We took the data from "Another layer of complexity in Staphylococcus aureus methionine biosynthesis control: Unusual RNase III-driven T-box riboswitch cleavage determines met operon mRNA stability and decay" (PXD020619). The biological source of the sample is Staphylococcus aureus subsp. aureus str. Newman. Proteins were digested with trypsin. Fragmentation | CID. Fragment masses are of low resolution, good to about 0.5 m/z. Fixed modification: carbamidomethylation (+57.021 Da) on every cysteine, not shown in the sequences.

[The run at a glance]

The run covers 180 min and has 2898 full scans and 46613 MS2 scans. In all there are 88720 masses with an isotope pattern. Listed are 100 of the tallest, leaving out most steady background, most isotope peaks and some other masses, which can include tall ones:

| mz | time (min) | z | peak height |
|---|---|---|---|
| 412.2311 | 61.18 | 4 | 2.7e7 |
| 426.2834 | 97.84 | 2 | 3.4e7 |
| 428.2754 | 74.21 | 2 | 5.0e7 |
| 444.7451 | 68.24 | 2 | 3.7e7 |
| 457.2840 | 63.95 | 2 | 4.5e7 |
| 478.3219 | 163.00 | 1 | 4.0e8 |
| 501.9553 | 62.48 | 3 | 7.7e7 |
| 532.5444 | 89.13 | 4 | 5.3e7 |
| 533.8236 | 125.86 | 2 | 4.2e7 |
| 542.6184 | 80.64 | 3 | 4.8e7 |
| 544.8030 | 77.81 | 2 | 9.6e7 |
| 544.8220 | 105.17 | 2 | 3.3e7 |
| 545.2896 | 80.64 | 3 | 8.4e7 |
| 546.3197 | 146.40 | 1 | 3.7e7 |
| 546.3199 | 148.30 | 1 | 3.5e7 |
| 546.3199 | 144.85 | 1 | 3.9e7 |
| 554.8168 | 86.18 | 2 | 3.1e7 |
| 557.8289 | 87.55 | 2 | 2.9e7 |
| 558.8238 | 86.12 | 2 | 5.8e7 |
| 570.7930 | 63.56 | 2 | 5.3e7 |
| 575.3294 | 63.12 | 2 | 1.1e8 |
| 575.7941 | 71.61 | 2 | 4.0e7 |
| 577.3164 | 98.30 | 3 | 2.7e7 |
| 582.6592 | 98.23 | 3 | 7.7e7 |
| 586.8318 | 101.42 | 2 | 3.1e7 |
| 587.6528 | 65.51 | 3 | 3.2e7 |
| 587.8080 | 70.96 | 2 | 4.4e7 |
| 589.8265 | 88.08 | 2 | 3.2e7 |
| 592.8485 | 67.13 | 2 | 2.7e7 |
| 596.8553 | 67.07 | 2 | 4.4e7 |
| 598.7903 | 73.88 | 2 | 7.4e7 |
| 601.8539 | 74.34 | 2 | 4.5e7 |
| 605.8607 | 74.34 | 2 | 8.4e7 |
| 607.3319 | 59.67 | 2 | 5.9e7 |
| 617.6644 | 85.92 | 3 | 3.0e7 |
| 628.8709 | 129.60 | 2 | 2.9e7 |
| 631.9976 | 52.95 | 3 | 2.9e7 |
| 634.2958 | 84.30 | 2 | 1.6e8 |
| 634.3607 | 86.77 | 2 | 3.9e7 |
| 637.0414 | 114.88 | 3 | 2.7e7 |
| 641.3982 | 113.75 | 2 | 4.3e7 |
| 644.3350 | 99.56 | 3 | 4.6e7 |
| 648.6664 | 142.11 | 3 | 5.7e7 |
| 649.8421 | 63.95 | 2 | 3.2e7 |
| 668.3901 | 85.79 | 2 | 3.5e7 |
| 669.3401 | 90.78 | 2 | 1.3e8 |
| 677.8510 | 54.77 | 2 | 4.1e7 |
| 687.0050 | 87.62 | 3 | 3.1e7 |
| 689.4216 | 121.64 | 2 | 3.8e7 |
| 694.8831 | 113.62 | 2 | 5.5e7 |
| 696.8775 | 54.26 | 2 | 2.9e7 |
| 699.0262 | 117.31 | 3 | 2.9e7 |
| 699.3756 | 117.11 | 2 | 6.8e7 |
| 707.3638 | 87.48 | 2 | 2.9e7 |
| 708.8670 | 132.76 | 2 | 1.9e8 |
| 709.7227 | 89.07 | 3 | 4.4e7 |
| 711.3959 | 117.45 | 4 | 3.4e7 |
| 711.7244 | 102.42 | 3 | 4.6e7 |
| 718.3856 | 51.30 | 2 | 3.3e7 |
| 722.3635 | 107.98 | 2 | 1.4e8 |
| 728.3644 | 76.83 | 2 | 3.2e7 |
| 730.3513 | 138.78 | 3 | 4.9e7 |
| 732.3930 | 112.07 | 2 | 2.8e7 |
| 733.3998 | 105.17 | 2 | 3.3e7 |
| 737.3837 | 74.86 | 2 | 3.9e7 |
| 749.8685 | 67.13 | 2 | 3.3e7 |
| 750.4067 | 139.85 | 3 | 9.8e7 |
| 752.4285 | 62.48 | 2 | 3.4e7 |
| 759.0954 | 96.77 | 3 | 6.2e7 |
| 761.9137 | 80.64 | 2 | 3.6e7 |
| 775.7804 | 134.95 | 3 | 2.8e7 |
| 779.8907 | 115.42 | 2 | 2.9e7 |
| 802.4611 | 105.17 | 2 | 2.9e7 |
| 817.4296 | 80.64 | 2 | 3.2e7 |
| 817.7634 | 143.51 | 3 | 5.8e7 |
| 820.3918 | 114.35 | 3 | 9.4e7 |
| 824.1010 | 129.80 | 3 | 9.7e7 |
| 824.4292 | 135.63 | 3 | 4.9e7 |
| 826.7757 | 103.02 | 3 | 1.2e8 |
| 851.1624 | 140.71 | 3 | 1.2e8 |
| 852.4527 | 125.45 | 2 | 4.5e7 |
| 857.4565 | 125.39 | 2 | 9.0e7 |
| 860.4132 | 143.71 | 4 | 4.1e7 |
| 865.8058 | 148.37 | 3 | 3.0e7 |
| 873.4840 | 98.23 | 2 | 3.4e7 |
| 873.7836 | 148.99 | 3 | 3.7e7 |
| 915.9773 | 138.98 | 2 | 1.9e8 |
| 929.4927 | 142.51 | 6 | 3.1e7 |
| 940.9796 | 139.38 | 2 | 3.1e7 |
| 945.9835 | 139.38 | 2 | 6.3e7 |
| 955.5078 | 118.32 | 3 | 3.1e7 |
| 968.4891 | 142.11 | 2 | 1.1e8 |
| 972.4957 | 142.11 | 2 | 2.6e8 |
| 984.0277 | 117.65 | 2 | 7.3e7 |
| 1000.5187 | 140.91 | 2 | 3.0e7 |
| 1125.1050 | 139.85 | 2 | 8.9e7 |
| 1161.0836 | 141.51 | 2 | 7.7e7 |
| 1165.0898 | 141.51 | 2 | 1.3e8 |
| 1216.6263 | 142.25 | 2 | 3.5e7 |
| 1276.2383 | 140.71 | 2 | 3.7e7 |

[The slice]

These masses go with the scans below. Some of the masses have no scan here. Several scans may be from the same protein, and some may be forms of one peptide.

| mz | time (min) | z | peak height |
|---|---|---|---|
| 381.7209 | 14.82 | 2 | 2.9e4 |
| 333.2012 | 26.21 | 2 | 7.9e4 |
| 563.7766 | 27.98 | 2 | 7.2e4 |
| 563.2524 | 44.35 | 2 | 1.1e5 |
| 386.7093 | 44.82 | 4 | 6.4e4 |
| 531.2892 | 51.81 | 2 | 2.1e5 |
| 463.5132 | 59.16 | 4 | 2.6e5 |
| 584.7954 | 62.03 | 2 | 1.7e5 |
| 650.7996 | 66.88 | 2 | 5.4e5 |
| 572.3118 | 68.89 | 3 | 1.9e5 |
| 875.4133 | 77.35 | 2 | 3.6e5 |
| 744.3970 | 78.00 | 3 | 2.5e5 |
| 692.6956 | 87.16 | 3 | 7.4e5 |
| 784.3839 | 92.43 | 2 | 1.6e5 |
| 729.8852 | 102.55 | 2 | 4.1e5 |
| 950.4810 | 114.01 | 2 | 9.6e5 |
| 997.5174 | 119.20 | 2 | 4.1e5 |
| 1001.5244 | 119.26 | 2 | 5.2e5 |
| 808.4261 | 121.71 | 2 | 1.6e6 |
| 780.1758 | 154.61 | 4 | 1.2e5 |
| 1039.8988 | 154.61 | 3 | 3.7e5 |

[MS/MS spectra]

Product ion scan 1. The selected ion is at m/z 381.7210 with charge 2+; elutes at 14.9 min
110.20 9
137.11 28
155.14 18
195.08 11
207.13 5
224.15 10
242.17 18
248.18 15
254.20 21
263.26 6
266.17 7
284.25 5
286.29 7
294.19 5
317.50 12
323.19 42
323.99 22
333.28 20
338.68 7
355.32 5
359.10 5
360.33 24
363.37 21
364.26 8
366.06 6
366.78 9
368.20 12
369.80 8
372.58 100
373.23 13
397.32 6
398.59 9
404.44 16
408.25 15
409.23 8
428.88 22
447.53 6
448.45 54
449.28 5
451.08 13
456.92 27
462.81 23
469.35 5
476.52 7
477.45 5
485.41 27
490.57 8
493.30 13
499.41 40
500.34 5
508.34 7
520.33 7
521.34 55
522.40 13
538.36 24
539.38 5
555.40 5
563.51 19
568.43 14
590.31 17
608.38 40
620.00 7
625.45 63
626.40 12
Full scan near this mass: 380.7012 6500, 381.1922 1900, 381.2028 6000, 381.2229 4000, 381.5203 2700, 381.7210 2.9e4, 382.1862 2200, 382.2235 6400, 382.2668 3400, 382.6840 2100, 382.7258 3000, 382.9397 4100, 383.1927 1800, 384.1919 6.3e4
Explained peaks: 155.14 (y1), 195.08 (b2), 224.15 (y2-H2O), 242.17 (y2), 266.17 (a3), 294.19 (b3), 355.32 (y3), 372.58 (p-H2O^2), 408.25 (b4), 469.35 (y4), 521.34 (b5), 522.40 (b5+i), 568.43 (y5), 590.31 (b6-H2O), 608.38 (b6), 625.45 (y6), 626.40 (y6+i)
Match: HGVNISK[Label:13C(6)15N(2)]
Conf.: 0.99

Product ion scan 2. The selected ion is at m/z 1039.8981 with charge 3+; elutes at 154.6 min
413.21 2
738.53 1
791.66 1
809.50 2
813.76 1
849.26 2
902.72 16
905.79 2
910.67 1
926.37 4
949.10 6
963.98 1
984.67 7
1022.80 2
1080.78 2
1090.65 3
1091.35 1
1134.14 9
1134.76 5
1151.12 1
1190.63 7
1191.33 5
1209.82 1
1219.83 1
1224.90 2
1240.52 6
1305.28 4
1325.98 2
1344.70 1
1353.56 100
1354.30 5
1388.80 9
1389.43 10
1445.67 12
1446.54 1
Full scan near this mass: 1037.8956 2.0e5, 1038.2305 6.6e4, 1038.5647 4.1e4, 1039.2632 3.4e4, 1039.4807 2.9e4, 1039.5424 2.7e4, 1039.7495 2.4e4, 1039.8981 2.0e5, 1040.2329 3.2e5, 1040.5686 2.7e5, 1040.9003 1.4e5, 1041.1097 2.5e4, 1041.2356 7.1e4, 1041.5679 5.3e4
Explained peaks: 413.21 (b4), 902.72 (y26^3), 926.37 (y27^3), 949.10 (y18^2), 984.67 (y19^2), 1090.65 (y21^2), 1134.14 (y22^2), 1190.63 (y23^2), 1240.52 (y24^2), 1353.56 (y26^2), 1388.80 (y27^2), 1445.67 (y28^2)
Match: VEIAPEVLSVIASIATSEVEGITGHFAELK[Label:13C(6)15N(2)]
Conf.: 0.99

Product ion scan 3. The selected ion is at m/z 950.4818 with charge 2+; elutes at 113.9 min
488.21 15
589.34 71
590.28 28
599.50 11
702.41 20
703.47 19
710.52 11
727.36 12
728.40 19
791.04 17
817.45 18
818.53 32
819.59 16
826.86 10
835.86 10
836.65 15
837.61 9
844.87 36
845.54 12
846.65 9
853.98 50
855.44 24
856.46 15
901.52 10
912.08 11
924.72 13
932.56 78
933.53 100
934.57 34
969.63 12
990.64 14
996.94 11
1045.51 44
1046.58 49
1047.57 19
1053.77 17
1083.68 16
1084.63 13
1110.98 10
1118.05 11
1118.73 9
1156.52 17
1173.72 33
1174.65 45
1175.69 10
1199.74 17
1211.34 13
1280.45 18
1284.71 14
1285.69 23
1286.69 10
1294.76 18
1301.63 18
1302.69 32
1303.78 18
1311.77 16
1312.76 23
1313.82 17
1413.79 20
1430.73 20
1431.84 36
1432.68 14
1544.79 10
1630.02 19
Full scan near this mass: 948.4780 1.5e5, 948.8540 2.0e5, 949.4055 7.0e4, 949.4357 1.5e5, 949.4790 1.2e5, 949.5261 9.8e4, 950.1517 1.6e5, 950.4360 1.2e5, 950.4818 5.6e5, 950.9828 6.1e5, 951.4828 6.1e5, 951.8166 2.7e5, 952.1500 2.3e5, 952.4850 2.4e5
Explained peaks: 488.21 (y4), 589.34 (y5), 590.28 (y5+i), 599.50 (b6), 702.41 (y6), 710.52 (b7-NH3), 727.36 (b7), 817.45 (y7), 844.87 (y15^2), 855.44 (b8), 856.46 (b8+i), 932.56 (y8), 1045.51 (y9), 1083.68 (b10), 1084.63 (b10+i), 1173.72 (y10), 1294.76 (b12-NH3), 1301.63 (y11), 1311.77 (b12), 1430.73 (y12)
Match: VLGSLEQQIDDITTDSR[Label:13C(6)15N(4)]
Conf.: 0.99

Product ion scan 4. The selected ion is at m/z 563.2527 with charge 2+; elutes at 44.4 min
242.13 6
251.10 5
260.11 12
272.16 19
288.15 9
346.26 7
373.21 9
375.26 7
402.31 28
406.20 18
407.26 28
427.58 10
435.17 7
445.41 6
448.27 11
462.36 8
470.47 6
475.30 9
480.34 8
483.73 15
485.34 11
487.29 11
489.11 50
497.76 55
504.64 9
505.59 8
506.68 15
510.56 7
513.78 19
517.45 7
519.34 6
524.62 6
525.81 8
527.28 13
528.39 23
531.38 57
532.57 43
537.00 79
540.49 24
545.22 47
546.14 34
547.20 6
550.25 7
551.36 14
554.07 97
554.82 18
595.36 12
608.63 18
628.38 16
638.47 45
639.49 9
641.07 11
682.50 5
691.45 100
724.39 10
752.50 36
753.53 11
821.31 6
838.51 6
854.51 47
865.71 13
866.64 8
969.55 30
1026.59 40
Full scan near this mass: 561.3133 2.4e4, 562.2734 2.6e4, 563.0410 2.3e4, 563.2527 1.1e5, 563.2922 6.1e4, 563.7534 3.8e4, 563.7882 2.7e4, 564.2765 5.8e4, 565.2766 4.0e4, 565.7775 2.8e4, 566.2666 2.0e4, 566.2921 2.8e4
Explained peaks: 272.16 (b3), 346.26 (y5^2), 402.31 (y3), 407.26 (a4), 435.17 (b4), 485.34 (y7^2), 497.76 (b8^2), 513.78 (y8^2), 531.38 (y4), 554.07 (p-H2O^2), 595.36 (b5), 691.45 (y5), 724.39 (b6), 821.31 (b7-NH3), 838.51 (b7), 854.51 (y6), 969.55 (y7), 1026.59 (y8)
Match: VGDYCENRI
Conf.: 0.99

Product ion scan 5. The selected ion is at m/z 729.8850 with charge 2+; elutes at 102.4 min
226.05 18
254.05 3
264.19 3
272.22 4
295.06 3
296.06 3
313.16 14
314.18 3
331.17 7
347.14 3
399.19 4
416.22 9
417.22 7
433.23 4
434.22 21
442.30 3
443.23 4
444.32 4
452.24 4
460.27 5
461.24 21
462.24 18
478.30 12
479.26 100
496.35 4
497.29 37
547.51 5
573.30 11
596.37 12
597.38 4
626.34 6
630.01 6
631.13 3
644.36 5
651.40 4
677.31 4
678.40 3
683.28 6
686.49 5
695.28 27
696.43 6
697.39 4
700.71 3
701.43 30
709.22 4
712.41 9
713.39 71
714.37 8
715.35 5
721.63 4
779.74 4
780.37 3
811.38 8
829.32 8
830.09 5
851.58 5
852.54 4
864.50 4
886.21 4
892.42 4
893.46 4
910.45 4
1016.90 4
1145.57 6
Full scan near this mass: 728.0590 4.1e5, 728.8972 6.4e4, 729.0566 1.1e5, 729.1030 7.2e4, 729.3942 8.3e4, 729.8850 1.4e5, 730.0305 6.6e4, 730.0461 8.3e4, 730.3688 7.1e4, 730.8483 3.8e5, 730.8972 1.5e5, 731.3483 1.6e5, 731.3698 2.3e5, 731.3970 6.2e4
Explained peaks: none made
Match: unassigned

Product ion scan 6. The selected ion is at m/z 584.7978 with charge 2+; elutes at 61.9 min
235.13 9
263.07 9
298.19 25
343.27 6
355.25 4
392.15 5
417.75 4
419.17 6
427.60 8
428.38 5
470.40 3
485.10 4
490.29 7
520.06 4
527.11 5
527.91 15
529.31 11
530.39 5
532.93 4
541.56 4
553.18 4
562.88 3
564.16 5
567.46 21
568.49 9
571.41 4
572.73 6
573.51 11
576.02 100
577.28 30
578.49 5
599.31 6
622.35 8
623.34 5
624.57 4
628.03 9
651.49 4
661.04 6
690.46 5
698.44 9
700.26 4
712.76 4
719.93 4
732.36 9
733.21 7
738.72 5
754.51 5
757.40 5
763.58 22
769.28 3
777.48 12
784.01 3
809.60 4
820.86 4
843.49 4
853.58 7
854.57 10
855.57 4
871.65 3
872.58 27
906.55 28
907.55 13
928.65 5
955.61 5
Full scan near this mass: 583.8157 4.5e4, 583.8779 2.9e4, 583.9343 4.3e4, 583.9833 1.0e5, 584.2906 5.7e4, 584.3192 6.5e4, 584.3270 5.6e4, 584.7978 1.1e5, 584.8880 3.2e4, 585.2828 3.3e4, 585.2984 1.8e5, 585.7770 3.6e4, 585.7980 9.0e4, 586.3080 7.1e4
Explained peaks: 235.13 (a2), 263.07 (b2), 392.15 (b3), 419.17 (y3), 490.29 (y4), 576.02 (p-H2O^2), 577.28 (y5), 690.46 (y6), 732.36 (b7-H2O), 777.48 (y7), 906.55 (y8), 907.55 (y8+i)
Match: YVESLSAYAR[Label:13C(6)15N(4)]
Conf.: 0.99

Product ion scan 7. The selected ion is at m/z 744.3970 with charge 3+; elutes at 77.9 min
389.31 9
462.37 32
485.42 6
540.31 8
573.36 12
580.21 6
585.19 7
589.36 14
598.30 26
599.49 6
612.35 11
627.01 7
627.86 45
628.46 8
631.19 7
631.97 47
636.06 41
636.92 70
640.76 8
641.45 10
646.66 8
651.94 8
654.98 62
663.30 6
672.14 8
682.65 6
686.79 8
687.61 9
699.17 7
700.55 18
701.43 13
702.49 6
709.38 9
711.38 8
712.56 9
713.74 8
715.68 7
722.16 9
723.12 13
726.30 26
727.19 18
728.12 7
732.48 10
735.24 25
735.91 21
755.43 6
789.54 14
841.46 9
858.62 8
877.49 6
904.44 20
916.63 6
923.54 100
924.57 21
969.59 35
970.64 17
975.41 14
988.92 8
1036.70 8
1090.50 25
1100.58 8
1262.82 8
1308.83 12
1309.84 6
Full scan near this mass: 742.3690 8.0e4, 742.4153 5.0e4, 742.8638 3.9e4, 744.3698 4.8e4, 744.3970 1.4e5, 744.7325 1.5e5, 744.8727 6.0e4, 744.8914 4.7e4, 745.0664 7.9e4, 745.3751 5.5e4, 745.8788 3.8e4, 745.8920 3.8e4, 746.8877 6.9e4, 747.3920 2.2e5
Explained peaks: 462.37 (y9^2), 485.42 (b8^2), 540.31 (y5), 589.36 (b10-H2O^2), 598.30 (b10^2), 631.97 (y12^2), 641.45 (y6), 654.98 (b11^2), 755.43 (y7), 841.46 (b7), 923.54 (y9), 924.57 (y9+i), 969.59 (b8), 970.64 (b8+i), 988.92 (b18^2), 1036.70 (y10), 1262.82 (y12), 1308.83 (b11), 1309.84 (b11+i)
Match: TNHIVLYQPEIPANTGNIAR[Label:13C(6)15N(4)]
Conf.: 0.90

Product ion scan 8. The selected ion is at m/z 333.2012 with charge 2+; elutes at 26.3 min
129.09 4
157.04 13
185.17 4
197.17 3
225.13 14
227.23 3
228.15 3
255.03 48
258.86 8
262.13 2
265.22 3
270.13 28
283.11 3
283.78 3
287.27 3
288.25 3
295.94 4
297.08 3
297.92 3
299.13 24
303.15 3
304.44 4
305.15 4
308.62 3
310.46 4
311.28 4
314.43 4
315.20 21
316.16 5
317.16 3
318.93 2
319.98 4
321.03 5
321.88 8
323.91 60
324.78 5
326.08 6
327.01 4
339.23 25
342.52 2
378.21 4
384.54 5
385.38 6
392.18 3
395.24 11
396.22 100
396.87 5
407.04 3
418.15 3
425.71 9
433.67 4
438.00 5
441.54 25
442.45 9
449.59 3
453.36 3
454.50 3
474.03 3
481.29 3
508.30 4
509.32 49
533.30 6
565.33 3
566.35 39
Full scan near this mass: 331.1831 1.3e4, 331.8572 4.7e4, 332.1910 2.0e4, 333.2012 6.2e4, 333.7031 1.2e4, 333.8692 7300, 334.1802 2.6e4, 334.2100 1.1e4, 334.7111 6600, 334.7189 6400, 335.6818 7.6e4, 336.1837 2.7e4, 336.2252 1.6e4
Explained peaks: 129.09 (a2), 157.04 (b2), 185.17 (y1), 225.13 (y2-NH3), 255.03 (y5^2), 270.13 (b3), 323.91 (p-H2O^2), 339.23 (y3), 396.22 (y4), 481.29 (b6), 509.32 (y5), 566.35 (y6)
Match: VGIGPGR[Label:13C(6)15N(4)]
Conf.: 0.98

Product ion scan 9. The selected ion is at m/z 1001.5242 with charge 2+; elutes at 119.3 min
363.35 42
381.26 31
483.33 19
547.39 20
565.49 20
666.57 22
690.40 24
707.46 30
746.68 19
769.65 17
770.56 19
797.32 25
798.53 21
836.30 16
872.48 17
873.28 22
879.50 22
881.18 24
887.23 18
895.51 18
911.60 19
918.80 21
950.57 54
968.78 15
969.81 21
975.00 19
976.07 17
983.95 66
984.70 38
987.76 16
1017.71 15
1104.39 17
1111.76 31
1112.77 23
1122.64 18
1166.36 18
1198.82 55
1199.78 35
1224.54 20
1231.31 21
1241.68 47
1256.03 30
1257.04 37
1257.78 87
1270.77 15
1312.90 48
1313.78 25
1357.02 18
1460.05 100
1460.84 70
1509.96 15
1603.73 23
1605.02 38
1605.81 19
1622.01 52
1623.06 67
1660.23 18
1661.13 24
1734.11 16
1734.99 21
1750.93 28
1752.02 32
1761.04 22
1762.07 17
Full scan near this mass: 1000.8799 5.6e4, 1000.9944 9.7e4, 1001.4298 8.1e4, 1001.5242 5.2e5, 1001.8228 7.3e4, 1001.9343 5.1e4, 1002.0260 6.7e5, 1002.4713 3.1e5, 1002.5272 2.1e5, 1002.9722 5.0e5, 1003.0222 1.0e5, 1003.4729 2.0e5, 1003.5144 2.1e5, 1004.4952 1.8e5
Explained peaks: 381.26 (y3), 547.39 (y5-H2O or y10-H2O^2), 565.49 (y5), 666.57 (y6), 690.40 (b6), 881.18 (y16^2), 911.60 (y8), 987.76 (b9-NH3), 1111.76 (y10), 1112.77 (y10+i), 1198.82 (y11), 1199.78 (y11+i), 1312.90 (y12), 1313.78 (y12+i), 1460.05 (y13), 1622.01 (b15), 1660.23 (y15), 1734.11 (b16-NH3), 1734.99 (b16-NH3+i), 1750.93 (b16), 1752.02 (b16+i), 1761.04 (y16), 1762.07 (y16+i)
Match: IQTSIFNSISNMTAIEPK[Label:13C(6)15N(2)]
Conf.: 0.99

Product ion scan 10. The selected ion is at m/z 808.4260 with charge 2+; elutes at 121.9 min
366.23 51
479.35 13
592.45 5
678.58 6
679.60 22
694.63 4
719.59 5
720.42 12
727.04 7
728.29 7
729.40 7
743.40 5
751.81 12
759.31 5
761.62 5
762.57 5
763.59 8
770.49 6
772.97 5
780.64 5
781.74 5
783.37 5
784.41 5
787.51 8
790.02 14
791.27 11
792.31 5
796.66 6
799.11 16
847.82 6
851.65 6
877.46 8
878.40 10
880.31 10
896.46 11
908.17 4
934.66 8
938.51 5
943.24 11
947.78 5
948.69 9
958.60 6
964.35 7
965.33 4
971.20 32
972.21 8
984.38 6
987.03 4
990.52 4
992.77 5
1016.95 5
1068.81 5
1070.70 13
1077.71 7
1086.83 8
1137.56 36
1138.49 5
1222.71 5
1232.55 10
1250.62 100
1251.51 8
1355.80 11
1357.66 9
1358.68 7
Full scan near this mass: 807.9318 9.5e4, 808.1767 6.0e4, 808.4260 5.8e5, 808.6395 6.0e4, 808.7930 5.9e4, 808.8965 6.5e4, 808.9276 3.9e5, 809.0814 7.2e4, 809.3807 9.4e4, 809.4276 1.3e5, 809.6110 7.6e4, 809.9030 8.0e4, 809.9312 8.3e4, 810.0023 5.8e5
Explained peaks: 366.23 (y3), 479.35 (y4), 592.45 (y5), 720.42 (y6), 751.81 (y12^2), 783.37 (b6), 878.40 (b7-H2O), 896.46 (b7), 948.69 (y8), 1077.71 (y9), 1137.56 (b9), 1138.49 (b9+i), 1250.62 (b10), 1251.51 (b10+i), 1355.80 (y11)
Match: IFDYEDIQLIPNK[Label:13C(6)15N(2)]
Conf.: 0.99

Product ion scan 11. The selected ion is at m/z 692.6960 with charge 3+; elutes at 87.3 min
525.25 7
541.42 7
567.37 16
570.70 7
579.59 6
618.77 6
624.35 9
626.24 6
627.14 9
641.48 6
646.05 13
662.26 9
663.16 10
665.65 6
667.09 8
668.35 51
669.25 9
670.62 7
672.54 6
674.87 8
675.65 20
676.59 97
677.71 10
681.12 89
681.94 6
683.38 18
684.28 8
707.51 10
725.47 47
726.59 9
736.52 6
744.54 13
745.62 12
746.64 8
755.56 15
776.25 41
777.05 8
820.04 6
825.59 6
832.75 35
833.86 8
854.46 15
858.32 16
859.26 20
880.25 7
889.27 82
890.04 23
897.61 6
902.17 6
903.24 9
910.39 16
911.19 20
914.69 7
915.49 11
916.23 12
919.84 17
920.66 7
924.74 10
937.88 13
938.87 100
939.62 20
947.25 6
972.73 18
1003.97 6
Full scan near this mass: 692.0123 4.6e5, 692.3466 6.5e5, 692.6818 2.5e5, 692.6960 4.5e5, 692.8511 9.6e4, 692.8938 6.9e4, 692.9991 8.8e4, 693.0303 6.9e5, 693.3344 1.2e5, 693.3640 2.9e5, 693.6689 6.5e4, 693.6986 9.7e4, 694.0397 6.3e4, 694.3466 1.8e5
Explained peaks: 541.42 (b10^2), 567.37 (y5), 627.14 (b12^2), 668.35 (y6), 669.25 (y6+i), 676.59 (b13^2), 725.47 (y7), 726.59 (y7+i), 755.56 (b15^2), 919.84 (y18^2)
Match: THIPDSFVIAGNVGTPEGVR[Label:13C(6)15N(4)]
Conf.: 0.50

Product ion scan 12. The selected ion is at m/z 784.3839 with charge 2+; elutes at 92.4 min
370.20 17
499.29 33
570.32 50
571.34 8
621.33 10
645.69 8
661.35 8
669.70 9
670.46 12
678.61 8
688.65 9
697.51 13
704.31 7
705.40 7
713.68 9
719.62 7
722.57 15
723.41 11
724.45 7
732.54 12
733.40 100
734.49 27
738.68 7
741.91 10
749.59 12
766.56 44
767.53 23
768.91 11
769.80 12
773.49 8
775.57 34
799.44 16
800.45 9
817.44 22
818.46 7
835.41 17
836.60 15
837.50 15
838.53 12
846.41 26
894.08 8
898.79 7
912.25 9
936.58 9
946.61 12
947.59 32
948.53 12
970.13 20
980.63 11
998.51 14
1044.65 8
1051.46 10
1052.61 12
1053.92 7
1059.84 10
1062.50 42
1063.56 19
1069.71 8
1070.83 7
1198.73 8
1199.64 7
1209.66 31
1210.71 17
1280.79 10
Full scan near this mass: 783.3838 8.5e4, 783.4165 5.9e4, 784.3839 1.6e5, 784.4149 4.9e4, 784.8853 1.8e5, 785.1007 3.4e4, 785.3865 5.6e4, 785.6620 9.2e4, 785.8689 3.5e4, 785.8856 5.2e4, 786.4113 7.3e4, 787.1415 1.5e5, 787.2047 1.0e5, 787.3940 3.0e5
Explained peaks: 370.20 (y3), 499.29 (y4), 570.32 (y5), 571.34 (y5+i), 621.33 (b6), 697.51 (y12^2), 704.31 (b7-H2O), 705.40 (b7-NH3), 733.40 (y6), 734.49 (y6+i), 775.57 (p-H2O^2), 817.44 (b8-H2O), 835.41 (b8), 846.41 (y7), 947.59 (y8), 948.53 (y8+i), 998.51 (b9), 1051.46 (b10-H2O), 1062.50 (y9), 1063.56 (y9+i), 1198.73 (b11), 1199.64 (b11+i), 1209.66 (y10), 1210.71 (y10+i), 1280.79 (y11)
Match: SSLAFDTIYAEGQR[Label:13C(6)15N(4)]
Conf.: 0.99

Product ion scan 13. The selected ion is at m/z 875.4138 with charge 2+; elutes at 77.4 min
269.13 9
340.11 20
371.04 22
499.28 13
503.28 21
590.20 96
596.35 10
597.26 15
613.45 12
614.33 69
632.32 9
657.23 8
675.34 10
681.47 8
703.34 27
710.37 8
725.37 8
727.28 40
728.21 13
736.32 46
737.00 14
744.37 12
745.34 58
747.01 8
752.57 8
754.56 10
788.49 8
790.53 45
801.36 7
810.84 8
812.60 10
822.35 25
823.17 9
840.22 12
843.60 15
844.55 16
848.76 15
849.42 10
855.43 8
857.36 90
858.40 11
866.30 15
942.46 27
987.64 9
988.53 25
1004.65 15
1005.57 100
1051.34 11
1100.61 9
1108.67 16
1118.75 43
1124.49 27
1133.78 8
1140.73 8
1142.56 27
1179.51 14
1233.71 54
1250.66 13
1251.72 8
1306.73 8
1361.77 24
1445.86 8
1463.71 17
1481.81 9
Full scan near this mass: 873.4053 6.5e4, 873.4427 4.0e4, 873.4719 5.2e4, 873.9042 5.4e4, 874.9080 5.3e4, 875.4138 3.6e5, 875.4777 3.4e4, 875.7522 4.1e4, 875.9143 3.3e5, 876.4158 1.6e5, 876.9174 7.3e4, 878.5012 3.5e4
Explained peaks: 269.13 (y3), 340.11 (y4), 371.04 (b3-H2O), 499.28 (b4-H2O), 503.28 (y5), 590.20 (y6), 614.33 (b5-H2O), 632.32 (b5), 681.47 (y13^2), 703.34 (y7), 727.28 (b6-H2O), 745.34 (b6), 790.53 (y8), 810.84 (y15^2), 855.43 (b7-H2O), 866.30 (p-H2O^2), 942.46 (b8-H2O), 988.53 (y10-NH3), 1005.57 (y10), 1100.61 (y11-H2O), 1118.75 (y11), 1142.56 (b10-H2O), 1233.71 (y12), 1361.77 (y13), 1463.71 (b13-H2O), 1481.81 (b13)
Match: EMQQDLQSSISYAGGK[Label:13C(6)15N(2)]
Conf.: 0.99

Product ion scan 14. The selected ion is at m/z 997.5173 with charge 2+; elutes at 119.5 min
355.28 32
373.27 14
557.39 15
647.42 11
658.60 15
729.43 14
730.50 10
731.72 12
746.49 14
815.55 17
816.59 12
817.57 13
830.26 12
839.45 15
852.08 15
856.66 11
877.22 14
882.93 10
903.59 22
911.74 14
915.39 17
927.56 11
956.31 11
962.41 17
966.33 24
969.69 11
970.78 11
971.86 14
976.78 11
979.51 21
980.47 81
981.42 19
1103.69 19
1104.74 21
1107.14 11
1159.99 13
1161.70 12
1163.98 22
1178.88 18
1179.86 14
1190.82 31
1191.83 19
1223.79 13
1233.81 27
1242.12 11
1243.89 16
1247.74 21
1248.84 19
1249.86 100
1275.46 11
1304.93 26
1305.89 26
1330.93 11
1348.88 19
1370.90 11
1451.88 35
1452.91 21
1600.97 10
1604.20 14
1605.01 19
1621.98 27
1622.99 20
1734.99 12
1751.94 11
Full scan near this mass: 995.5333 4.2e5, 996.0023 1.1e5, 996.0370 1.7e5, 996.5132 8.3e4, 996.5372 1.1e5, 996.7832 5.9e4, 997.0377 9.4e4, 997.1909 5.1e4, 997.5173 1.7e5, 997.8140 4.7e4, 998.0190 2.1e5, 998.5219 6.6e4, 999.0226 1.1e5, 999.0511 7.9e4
Compared with scan 9, this peptide measures about 8.01 Da lighter. Recurring here: scan 9's b15. Shifted by that mass: that scan's y3 to 373.27, y5 to 557.39, y6 to 658.60, y8 to 903.59, y10 to 1103.69.
Explained peaks: 355.28 (y3-H2O), 373.27 (y3), 557.39 (y5), 658.60 (y6), 877.22 (y16^2), 903.59 (y8), 1103.69 (y10), 1190.82 (y11), 1191.83 (y11+i), 1304.93 (y12), 1305.89 (y12+i), 1451.88 (y13), 1452.91 (y13+i), 1605.01 (b15-NH3), 1621.98 (b15), 1622.99 (b15+i), 1734.99 (y16-H2O)
Match: IQTSIFNSISNMTAIEPK
Conf.: 0.99

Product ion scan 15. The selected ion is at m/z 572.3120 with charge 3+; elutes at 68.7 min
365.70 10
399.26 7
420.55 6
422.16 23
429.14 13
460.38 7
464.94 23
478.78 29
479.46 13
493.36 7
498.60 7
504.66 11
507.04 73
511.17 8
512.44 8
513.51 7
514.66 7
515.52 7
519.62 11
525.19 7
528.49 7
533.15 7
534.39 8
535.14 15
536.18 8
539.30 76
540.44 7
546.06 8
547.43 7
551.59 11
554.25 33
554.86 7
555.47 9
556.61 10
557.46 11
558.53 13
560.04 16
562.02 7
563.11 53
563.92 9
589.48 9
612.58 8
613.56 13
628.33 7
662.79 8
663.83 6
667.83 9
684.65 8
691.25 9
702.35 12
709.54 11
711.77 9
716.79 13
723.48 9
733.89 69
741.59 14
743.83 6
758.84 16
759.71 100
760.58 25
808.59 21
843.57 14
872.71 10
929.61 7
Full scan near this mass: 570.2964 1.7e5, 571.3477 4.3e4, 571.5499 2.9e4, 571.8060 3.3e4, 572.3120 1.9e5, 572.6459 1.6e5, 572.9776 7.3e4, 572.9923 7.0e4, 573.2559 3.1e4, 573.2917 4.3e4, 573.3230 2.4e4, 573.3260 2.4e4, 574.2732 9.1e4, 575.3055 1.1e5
Explained peaks: 460.38 (y4), 478.78 (b8^2), 493.36 (y9^2), 507.04 (y13^3 or b9^2), 539.30 (y14^3), 589.48 (y5), 702.35 (y6), 759.71 (y7 or y13^2), 808.59 (y14^2), 843.57 (b7), 872.71 (y8)
Match: VPHR[Label:13C(6)15N(4)]DDLIGLEAAYK[Label:13C(6)15N(2)]
Conf.: 0.99

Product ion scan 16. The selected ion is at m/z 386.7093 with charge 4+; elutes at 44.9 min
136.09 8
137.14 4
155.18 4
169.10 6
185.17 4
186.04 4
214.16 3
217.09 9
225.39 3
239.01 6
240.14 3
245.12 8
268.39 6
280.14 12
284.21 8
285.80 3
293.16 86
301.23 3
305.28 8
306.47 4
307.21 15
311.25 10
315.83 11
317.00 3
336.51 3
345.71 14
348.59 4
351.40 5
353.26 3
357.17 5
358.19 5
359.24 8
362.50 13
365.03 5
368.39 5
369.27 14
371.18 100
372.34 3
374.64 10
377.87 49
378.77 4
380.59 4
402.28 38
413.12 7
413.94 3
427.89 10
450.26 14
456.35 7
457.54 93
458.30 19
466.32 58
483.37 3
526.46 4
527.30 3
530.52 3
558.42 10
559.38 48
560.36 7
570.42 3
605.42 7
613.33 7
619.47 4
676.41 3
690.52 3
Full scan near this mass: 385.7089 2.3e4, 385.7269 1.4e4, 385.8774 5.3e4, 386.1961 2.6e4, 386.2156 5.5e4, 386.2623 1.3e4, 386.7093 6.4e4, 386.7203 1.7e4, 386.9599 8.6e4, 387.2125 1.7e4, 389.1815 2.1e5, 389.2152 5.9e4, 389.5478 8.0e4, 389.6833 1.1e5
Explained peaks: 136.09 (Y immonium), 155.18 (y1), 280.14 (y5^2), 307.21 (b5^2), 311.25 (y8^3), 345.71 (y6^2), 353.26 (b3), 371.18 (b6^2), 402.28 (y7^2), 427.89 (b7^2), 450.26 (b4), 466.32 (y8^2), 559.38 (y5), 560.36 (y5+i), 613.33 (b5), 690.52 (y6)
Match: GR[Label:13C(6)15N(4)]EPYQIMPGHIK[Label:13C(6)15N(2)]
Conf.: 0.99

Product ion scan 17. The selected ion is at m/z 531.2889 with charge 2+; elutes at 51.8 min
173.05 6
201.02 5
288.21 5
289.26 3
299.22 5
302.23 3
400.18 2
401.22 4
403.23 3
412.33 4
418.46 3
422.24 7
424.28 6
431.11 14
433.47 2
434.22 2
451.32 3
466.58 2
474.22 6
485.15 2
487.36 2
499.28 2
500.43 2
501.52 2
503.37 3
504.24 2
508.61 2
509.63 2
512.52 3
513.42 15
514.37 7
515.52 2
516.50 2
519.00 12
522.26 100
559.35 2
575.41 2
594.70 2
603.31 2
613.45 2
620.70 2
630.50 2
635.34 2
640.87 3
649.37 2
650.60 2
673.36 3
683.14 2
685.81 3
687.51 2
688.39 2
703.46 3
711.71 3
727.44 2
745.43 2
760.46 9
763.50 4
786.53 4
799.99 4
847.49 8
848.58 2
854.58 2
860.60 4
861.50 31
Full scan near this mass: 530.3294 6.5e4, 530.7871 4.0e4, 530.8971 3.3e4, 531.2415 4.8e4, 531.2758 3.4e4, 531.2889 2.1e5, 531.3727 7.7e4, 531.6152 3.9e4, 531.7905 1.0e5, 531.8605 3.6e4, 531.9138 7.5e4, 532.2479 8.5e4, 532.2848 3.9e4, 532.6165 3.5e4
Explained peaks: 299.22 (y3), 302.23 (b3), 412.33 (y4), 431.11 (y8^2), 487.36 (b5), 522.26 (p-H2O^2), 575.41 (y5), 703.46 (y6), 745.43 (b7-H2O), 760.46 (y7), 763.50 (b7), 861.50 (y8)
Match: SLTGQYLSGK[Label:13C(6)15N(2)]
Conf.: 0.99

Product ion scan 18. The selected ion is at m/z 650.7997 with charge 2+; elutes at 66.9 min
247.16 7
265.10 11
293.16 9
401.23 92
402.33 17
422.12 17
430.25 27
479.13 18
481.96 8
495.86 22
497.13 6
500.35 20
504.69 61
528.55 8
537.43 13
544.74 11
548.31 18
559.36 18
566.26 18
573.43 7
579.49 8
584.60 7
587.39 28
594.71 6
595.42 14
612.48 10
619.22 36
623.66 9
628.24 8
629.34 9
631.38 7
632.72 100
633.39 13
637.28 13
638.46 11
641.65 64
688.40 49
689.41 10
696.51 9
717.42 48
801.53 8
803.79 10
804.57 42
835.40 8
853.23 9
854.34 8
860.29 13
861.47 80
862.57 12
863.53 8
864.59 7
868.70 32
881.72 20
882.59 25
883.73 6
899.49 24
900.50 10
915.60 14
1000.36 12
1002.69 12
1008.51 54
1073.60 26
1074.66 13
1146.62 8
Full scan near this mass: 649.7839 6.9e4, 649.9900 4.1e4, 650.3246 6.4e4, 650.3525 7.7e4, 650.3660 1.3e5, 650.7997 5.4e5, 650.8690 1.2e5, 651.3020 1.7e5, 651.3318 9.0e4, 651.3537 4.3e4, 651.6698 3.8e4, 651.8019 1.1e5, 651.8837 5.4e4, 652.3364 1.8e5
Explained peaks: 265.10 (a2), 293.16 (b2), 422.12 (b3-H2O), 430.25 (y3), 497.13 (b4), 504.69 (y9^2), 559.36 (y4), 566.26 (b5-H2O), 628.24 (y5-H2O), 629.34 (y5-NH3), 637.28 (b6-H2O), 641.65 (p-H2O^2), 717.42 (y6), 804.57 (y7), 861.47 (y8), 862.57 (y8+i), 1000.36 (b9-H2O), 1008.51 (y9), 1146.62 (b10)
Match: EYFGSASEFQK[Label:13C(6)15N(2)]
Conf.: 0.99

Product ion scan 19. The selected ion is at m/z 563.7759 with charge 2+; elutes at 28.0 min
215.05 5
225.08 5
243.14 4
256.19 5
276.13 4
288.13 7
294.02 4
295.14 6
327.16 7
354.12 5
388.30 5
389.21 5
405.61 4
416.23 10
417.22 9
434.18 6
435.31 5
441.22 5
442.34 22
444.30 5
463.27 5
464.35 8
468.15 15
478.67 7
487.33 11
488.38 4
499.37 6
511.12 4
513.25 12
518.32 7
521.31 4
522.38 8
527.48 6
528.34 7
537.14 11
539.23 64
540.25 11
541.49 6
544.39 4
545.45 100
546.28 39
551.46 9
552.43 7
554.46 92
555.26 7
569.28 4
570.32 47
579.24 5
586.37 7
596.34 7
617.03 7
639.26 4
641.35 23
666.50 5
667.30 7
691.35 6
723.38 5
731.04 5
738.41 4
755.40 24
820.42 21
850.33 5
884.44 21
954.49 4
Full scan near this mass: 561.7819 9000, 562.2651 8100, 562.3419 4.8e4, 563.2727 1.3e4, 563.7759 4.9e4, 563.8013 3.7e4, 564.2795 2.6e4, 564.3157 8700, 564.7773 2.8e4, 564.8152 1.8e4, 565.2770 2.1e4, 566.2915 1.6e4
Explained peaks: 225.08 (b2-H2O), 243.14 (b2), 256.19 (y2), 327.16 (y3), 354.12 (b3-H2O), 442.34 (y4), 468.15 (b4-H2O), 513.25 (y5), 539.23 (b5-H2O), 554.46 (p-H2O^2), 570.32 (y6), 596.34 (b6-H2O), 641.35 (y7), 667.30 (b7-H2O), 738.41 (y8-NH3), 755.40 (y8), 884.44 (y9), 954.49 (b10-H2O)
Match: ELENAGADATK[Label:13C(6)15N(2)]
Conf.: 0.99

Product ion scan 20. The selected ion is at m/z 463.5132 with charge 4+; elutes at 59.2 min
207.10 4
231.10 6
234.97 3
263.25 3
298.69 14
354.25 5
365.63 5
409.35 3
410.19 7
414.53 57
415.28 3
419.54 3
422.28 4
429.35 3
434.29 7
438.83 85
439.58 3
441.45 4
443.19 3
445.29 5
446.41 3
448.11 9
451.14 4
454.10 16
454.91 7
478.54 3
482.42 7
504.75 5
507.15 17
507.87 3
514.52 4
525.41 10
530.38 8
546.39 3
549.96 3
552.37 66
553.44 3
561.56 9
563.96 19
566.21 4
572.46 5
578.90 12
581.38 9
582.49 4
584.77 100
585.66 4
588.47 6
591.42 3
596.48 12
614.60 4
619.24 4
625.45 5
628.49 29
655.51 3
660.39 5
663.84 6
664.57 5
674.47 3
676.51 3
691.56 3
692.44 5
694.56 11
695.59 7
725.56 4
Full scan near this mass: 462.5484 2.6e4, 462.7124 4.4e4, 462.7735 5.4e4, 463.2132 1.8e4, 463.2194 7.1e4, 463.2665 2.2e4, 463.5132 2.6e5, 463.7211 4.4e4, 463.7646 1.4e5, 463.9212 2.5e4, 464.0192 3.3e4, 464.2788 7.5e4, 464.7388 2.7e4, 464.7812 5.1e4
Against scan 15, this peptide measures about 136.11 Da heavier. Moved by the same mass, divided by the ion's charge: scan 15's y4 to 596.48 (y5 here), y5 to 725.56 (y6 here), y9^2 to 561.56 (y10^2 here), y14^3 to 584.77 (y15^3 here).
Explained peaks: 298.69 (y5^2), 448.11 (y8^2), 525.41 (y4), 552.37 (y14^3 or y10-H2O^2), 561.56 (y10^2), 563.96 (b10^2), 584.77 (y15^3), 596.48 (y5), 628.49 (b11^2), 725.56 (y6)
Match: VPHR[Label:13C(6)15N(4)]DDLIGLEAAYK[Label:13C(6)15N(2)]K[Label:13C(6)15N(2)]
Conf.: 0.99

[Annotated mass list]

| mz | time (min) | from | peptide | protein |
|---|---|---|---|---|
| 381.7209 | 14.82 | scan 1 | HGVNISK[Label:13C(6)15N(2)] | Uncharacterized protein (A0A0H3KGP0) |
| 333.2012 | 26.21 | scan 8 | VGIGPGR[Label:13C(6)15N(4)] | guaC |
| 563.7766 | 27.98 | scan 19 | ELENAGADATK[Label:13C(6)15N(2)] | guaC |
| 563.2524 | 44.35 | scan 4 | VGDYCENRI | pabA |
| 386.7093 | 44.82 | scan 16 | GR[Label:13C(6)15N(4)]EPYQIMPGHIK[Label:13C(6)15N(2)] | murE |
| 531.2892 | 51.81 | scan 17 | SLTGQYLSGK[Label:13C(6)15N(2)] | uvrA |
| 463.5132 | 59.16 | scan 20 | VPHR[Label:13C(6)15N(4)]DDLIGLEAAYK[Label:13C(6)15N(2)]K[Label:13C(6)15N(2)] | murE |
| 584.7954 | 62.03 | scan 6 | YVESLSAYAR[Label:13C(6)15N(4)] | uvrA |
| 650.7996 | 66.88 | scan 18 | EYFGSASEFQK[Label:13C(6)15N(2)] | guaC |
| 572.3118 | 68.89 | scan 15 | VPHR[Label:13C(6)15N(4)]DDLIGLEAAYK[Label:13C(6)15N(2)] | murE |
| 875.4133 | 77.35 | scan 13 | EMQQDLQSSISYAGGK[Label:13C(6)15N(2)] | guaC |
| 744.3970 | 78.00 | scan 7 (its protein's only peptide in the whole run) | TNHIVLYQPEIPANTGNIAR[Label:13C(6)15N(4)] | Putative tRNA (cytidine(34)-2'-O)-methyltransferase (A0A0H3K911) (rests on one peptide) |
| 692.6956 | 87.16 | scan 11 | THIPDSFVIAGNVGTPEGVR[Label:13C(6)15N(4)] (uncertain) | guaC, if the peptide is right |
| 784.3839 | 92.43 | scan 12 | SSLAFDTIYAEGQR[Label:13C(6)15N(4)] | uvrA |
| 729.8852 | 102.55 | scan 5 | unknown | - |
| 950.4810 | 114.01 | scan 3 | VLGSLEQQIDDITTDSR[Label:13C(6)15N(4)] | murE |
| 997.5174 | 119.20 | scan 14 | IQTSIFNSISNMTAIEPK | Uncharacterized protein (A0A0H3KGP0) |
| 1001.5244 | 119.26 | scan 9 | IQTSIFNSISNMTAIEPK[Label:13C(6)15N(2)] | Uncharacterized protein (A0A0H3KGP0) |
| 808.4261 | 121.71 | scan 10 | IFDYEDIQLIPNK[Label:13C(6)15N(2)] | guaC |
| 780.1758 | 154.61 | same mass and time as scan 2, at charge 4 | VEIAPEVLSVIASIATSEVEGITGHFAELK[Label:13C(6)15N(2)] | Uncharacterized protein (A0A0H3KGP0) |
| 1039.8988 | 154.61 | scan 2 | VEIAPEVLSVIASIATSEVEGITGHFAELK[Label:13C(6)15N(2)] | Uncharacterized protein (A0A0H3KGP0) |

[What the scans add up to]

- Scans 1, 2, 9 and 14: 3 peptides of Uncharacterized protein (NWMN_1430, A0A0H3KGP0). These scans cover residues 15-44, 79-85 and 90-107 of its 120 residues.
- Scans 3, 15, 16 and 20: 4 peptides of UDP-N-acetylmuramoyl-L-alanyl-D-glutamate--L-lysine ligase (murE, P65479). These scans cover residues 15-31 and 458-486 of its 494 residues.
- Scans 6, 12 and 17: 3 peptides of UvrABC system protein A (uvrA, P63382). These scans cover residues 40-53, 55-64 and 586-595 of its 948 residues.
- Scans 8, 10, 13, 18 and 19: 5 peptides of GMP reductase (guaC, A6QGN9). These scans cover residues 3-15, 155-172, 252-262 and 287-302 of its 325 residues. Scan 11 may belong here too.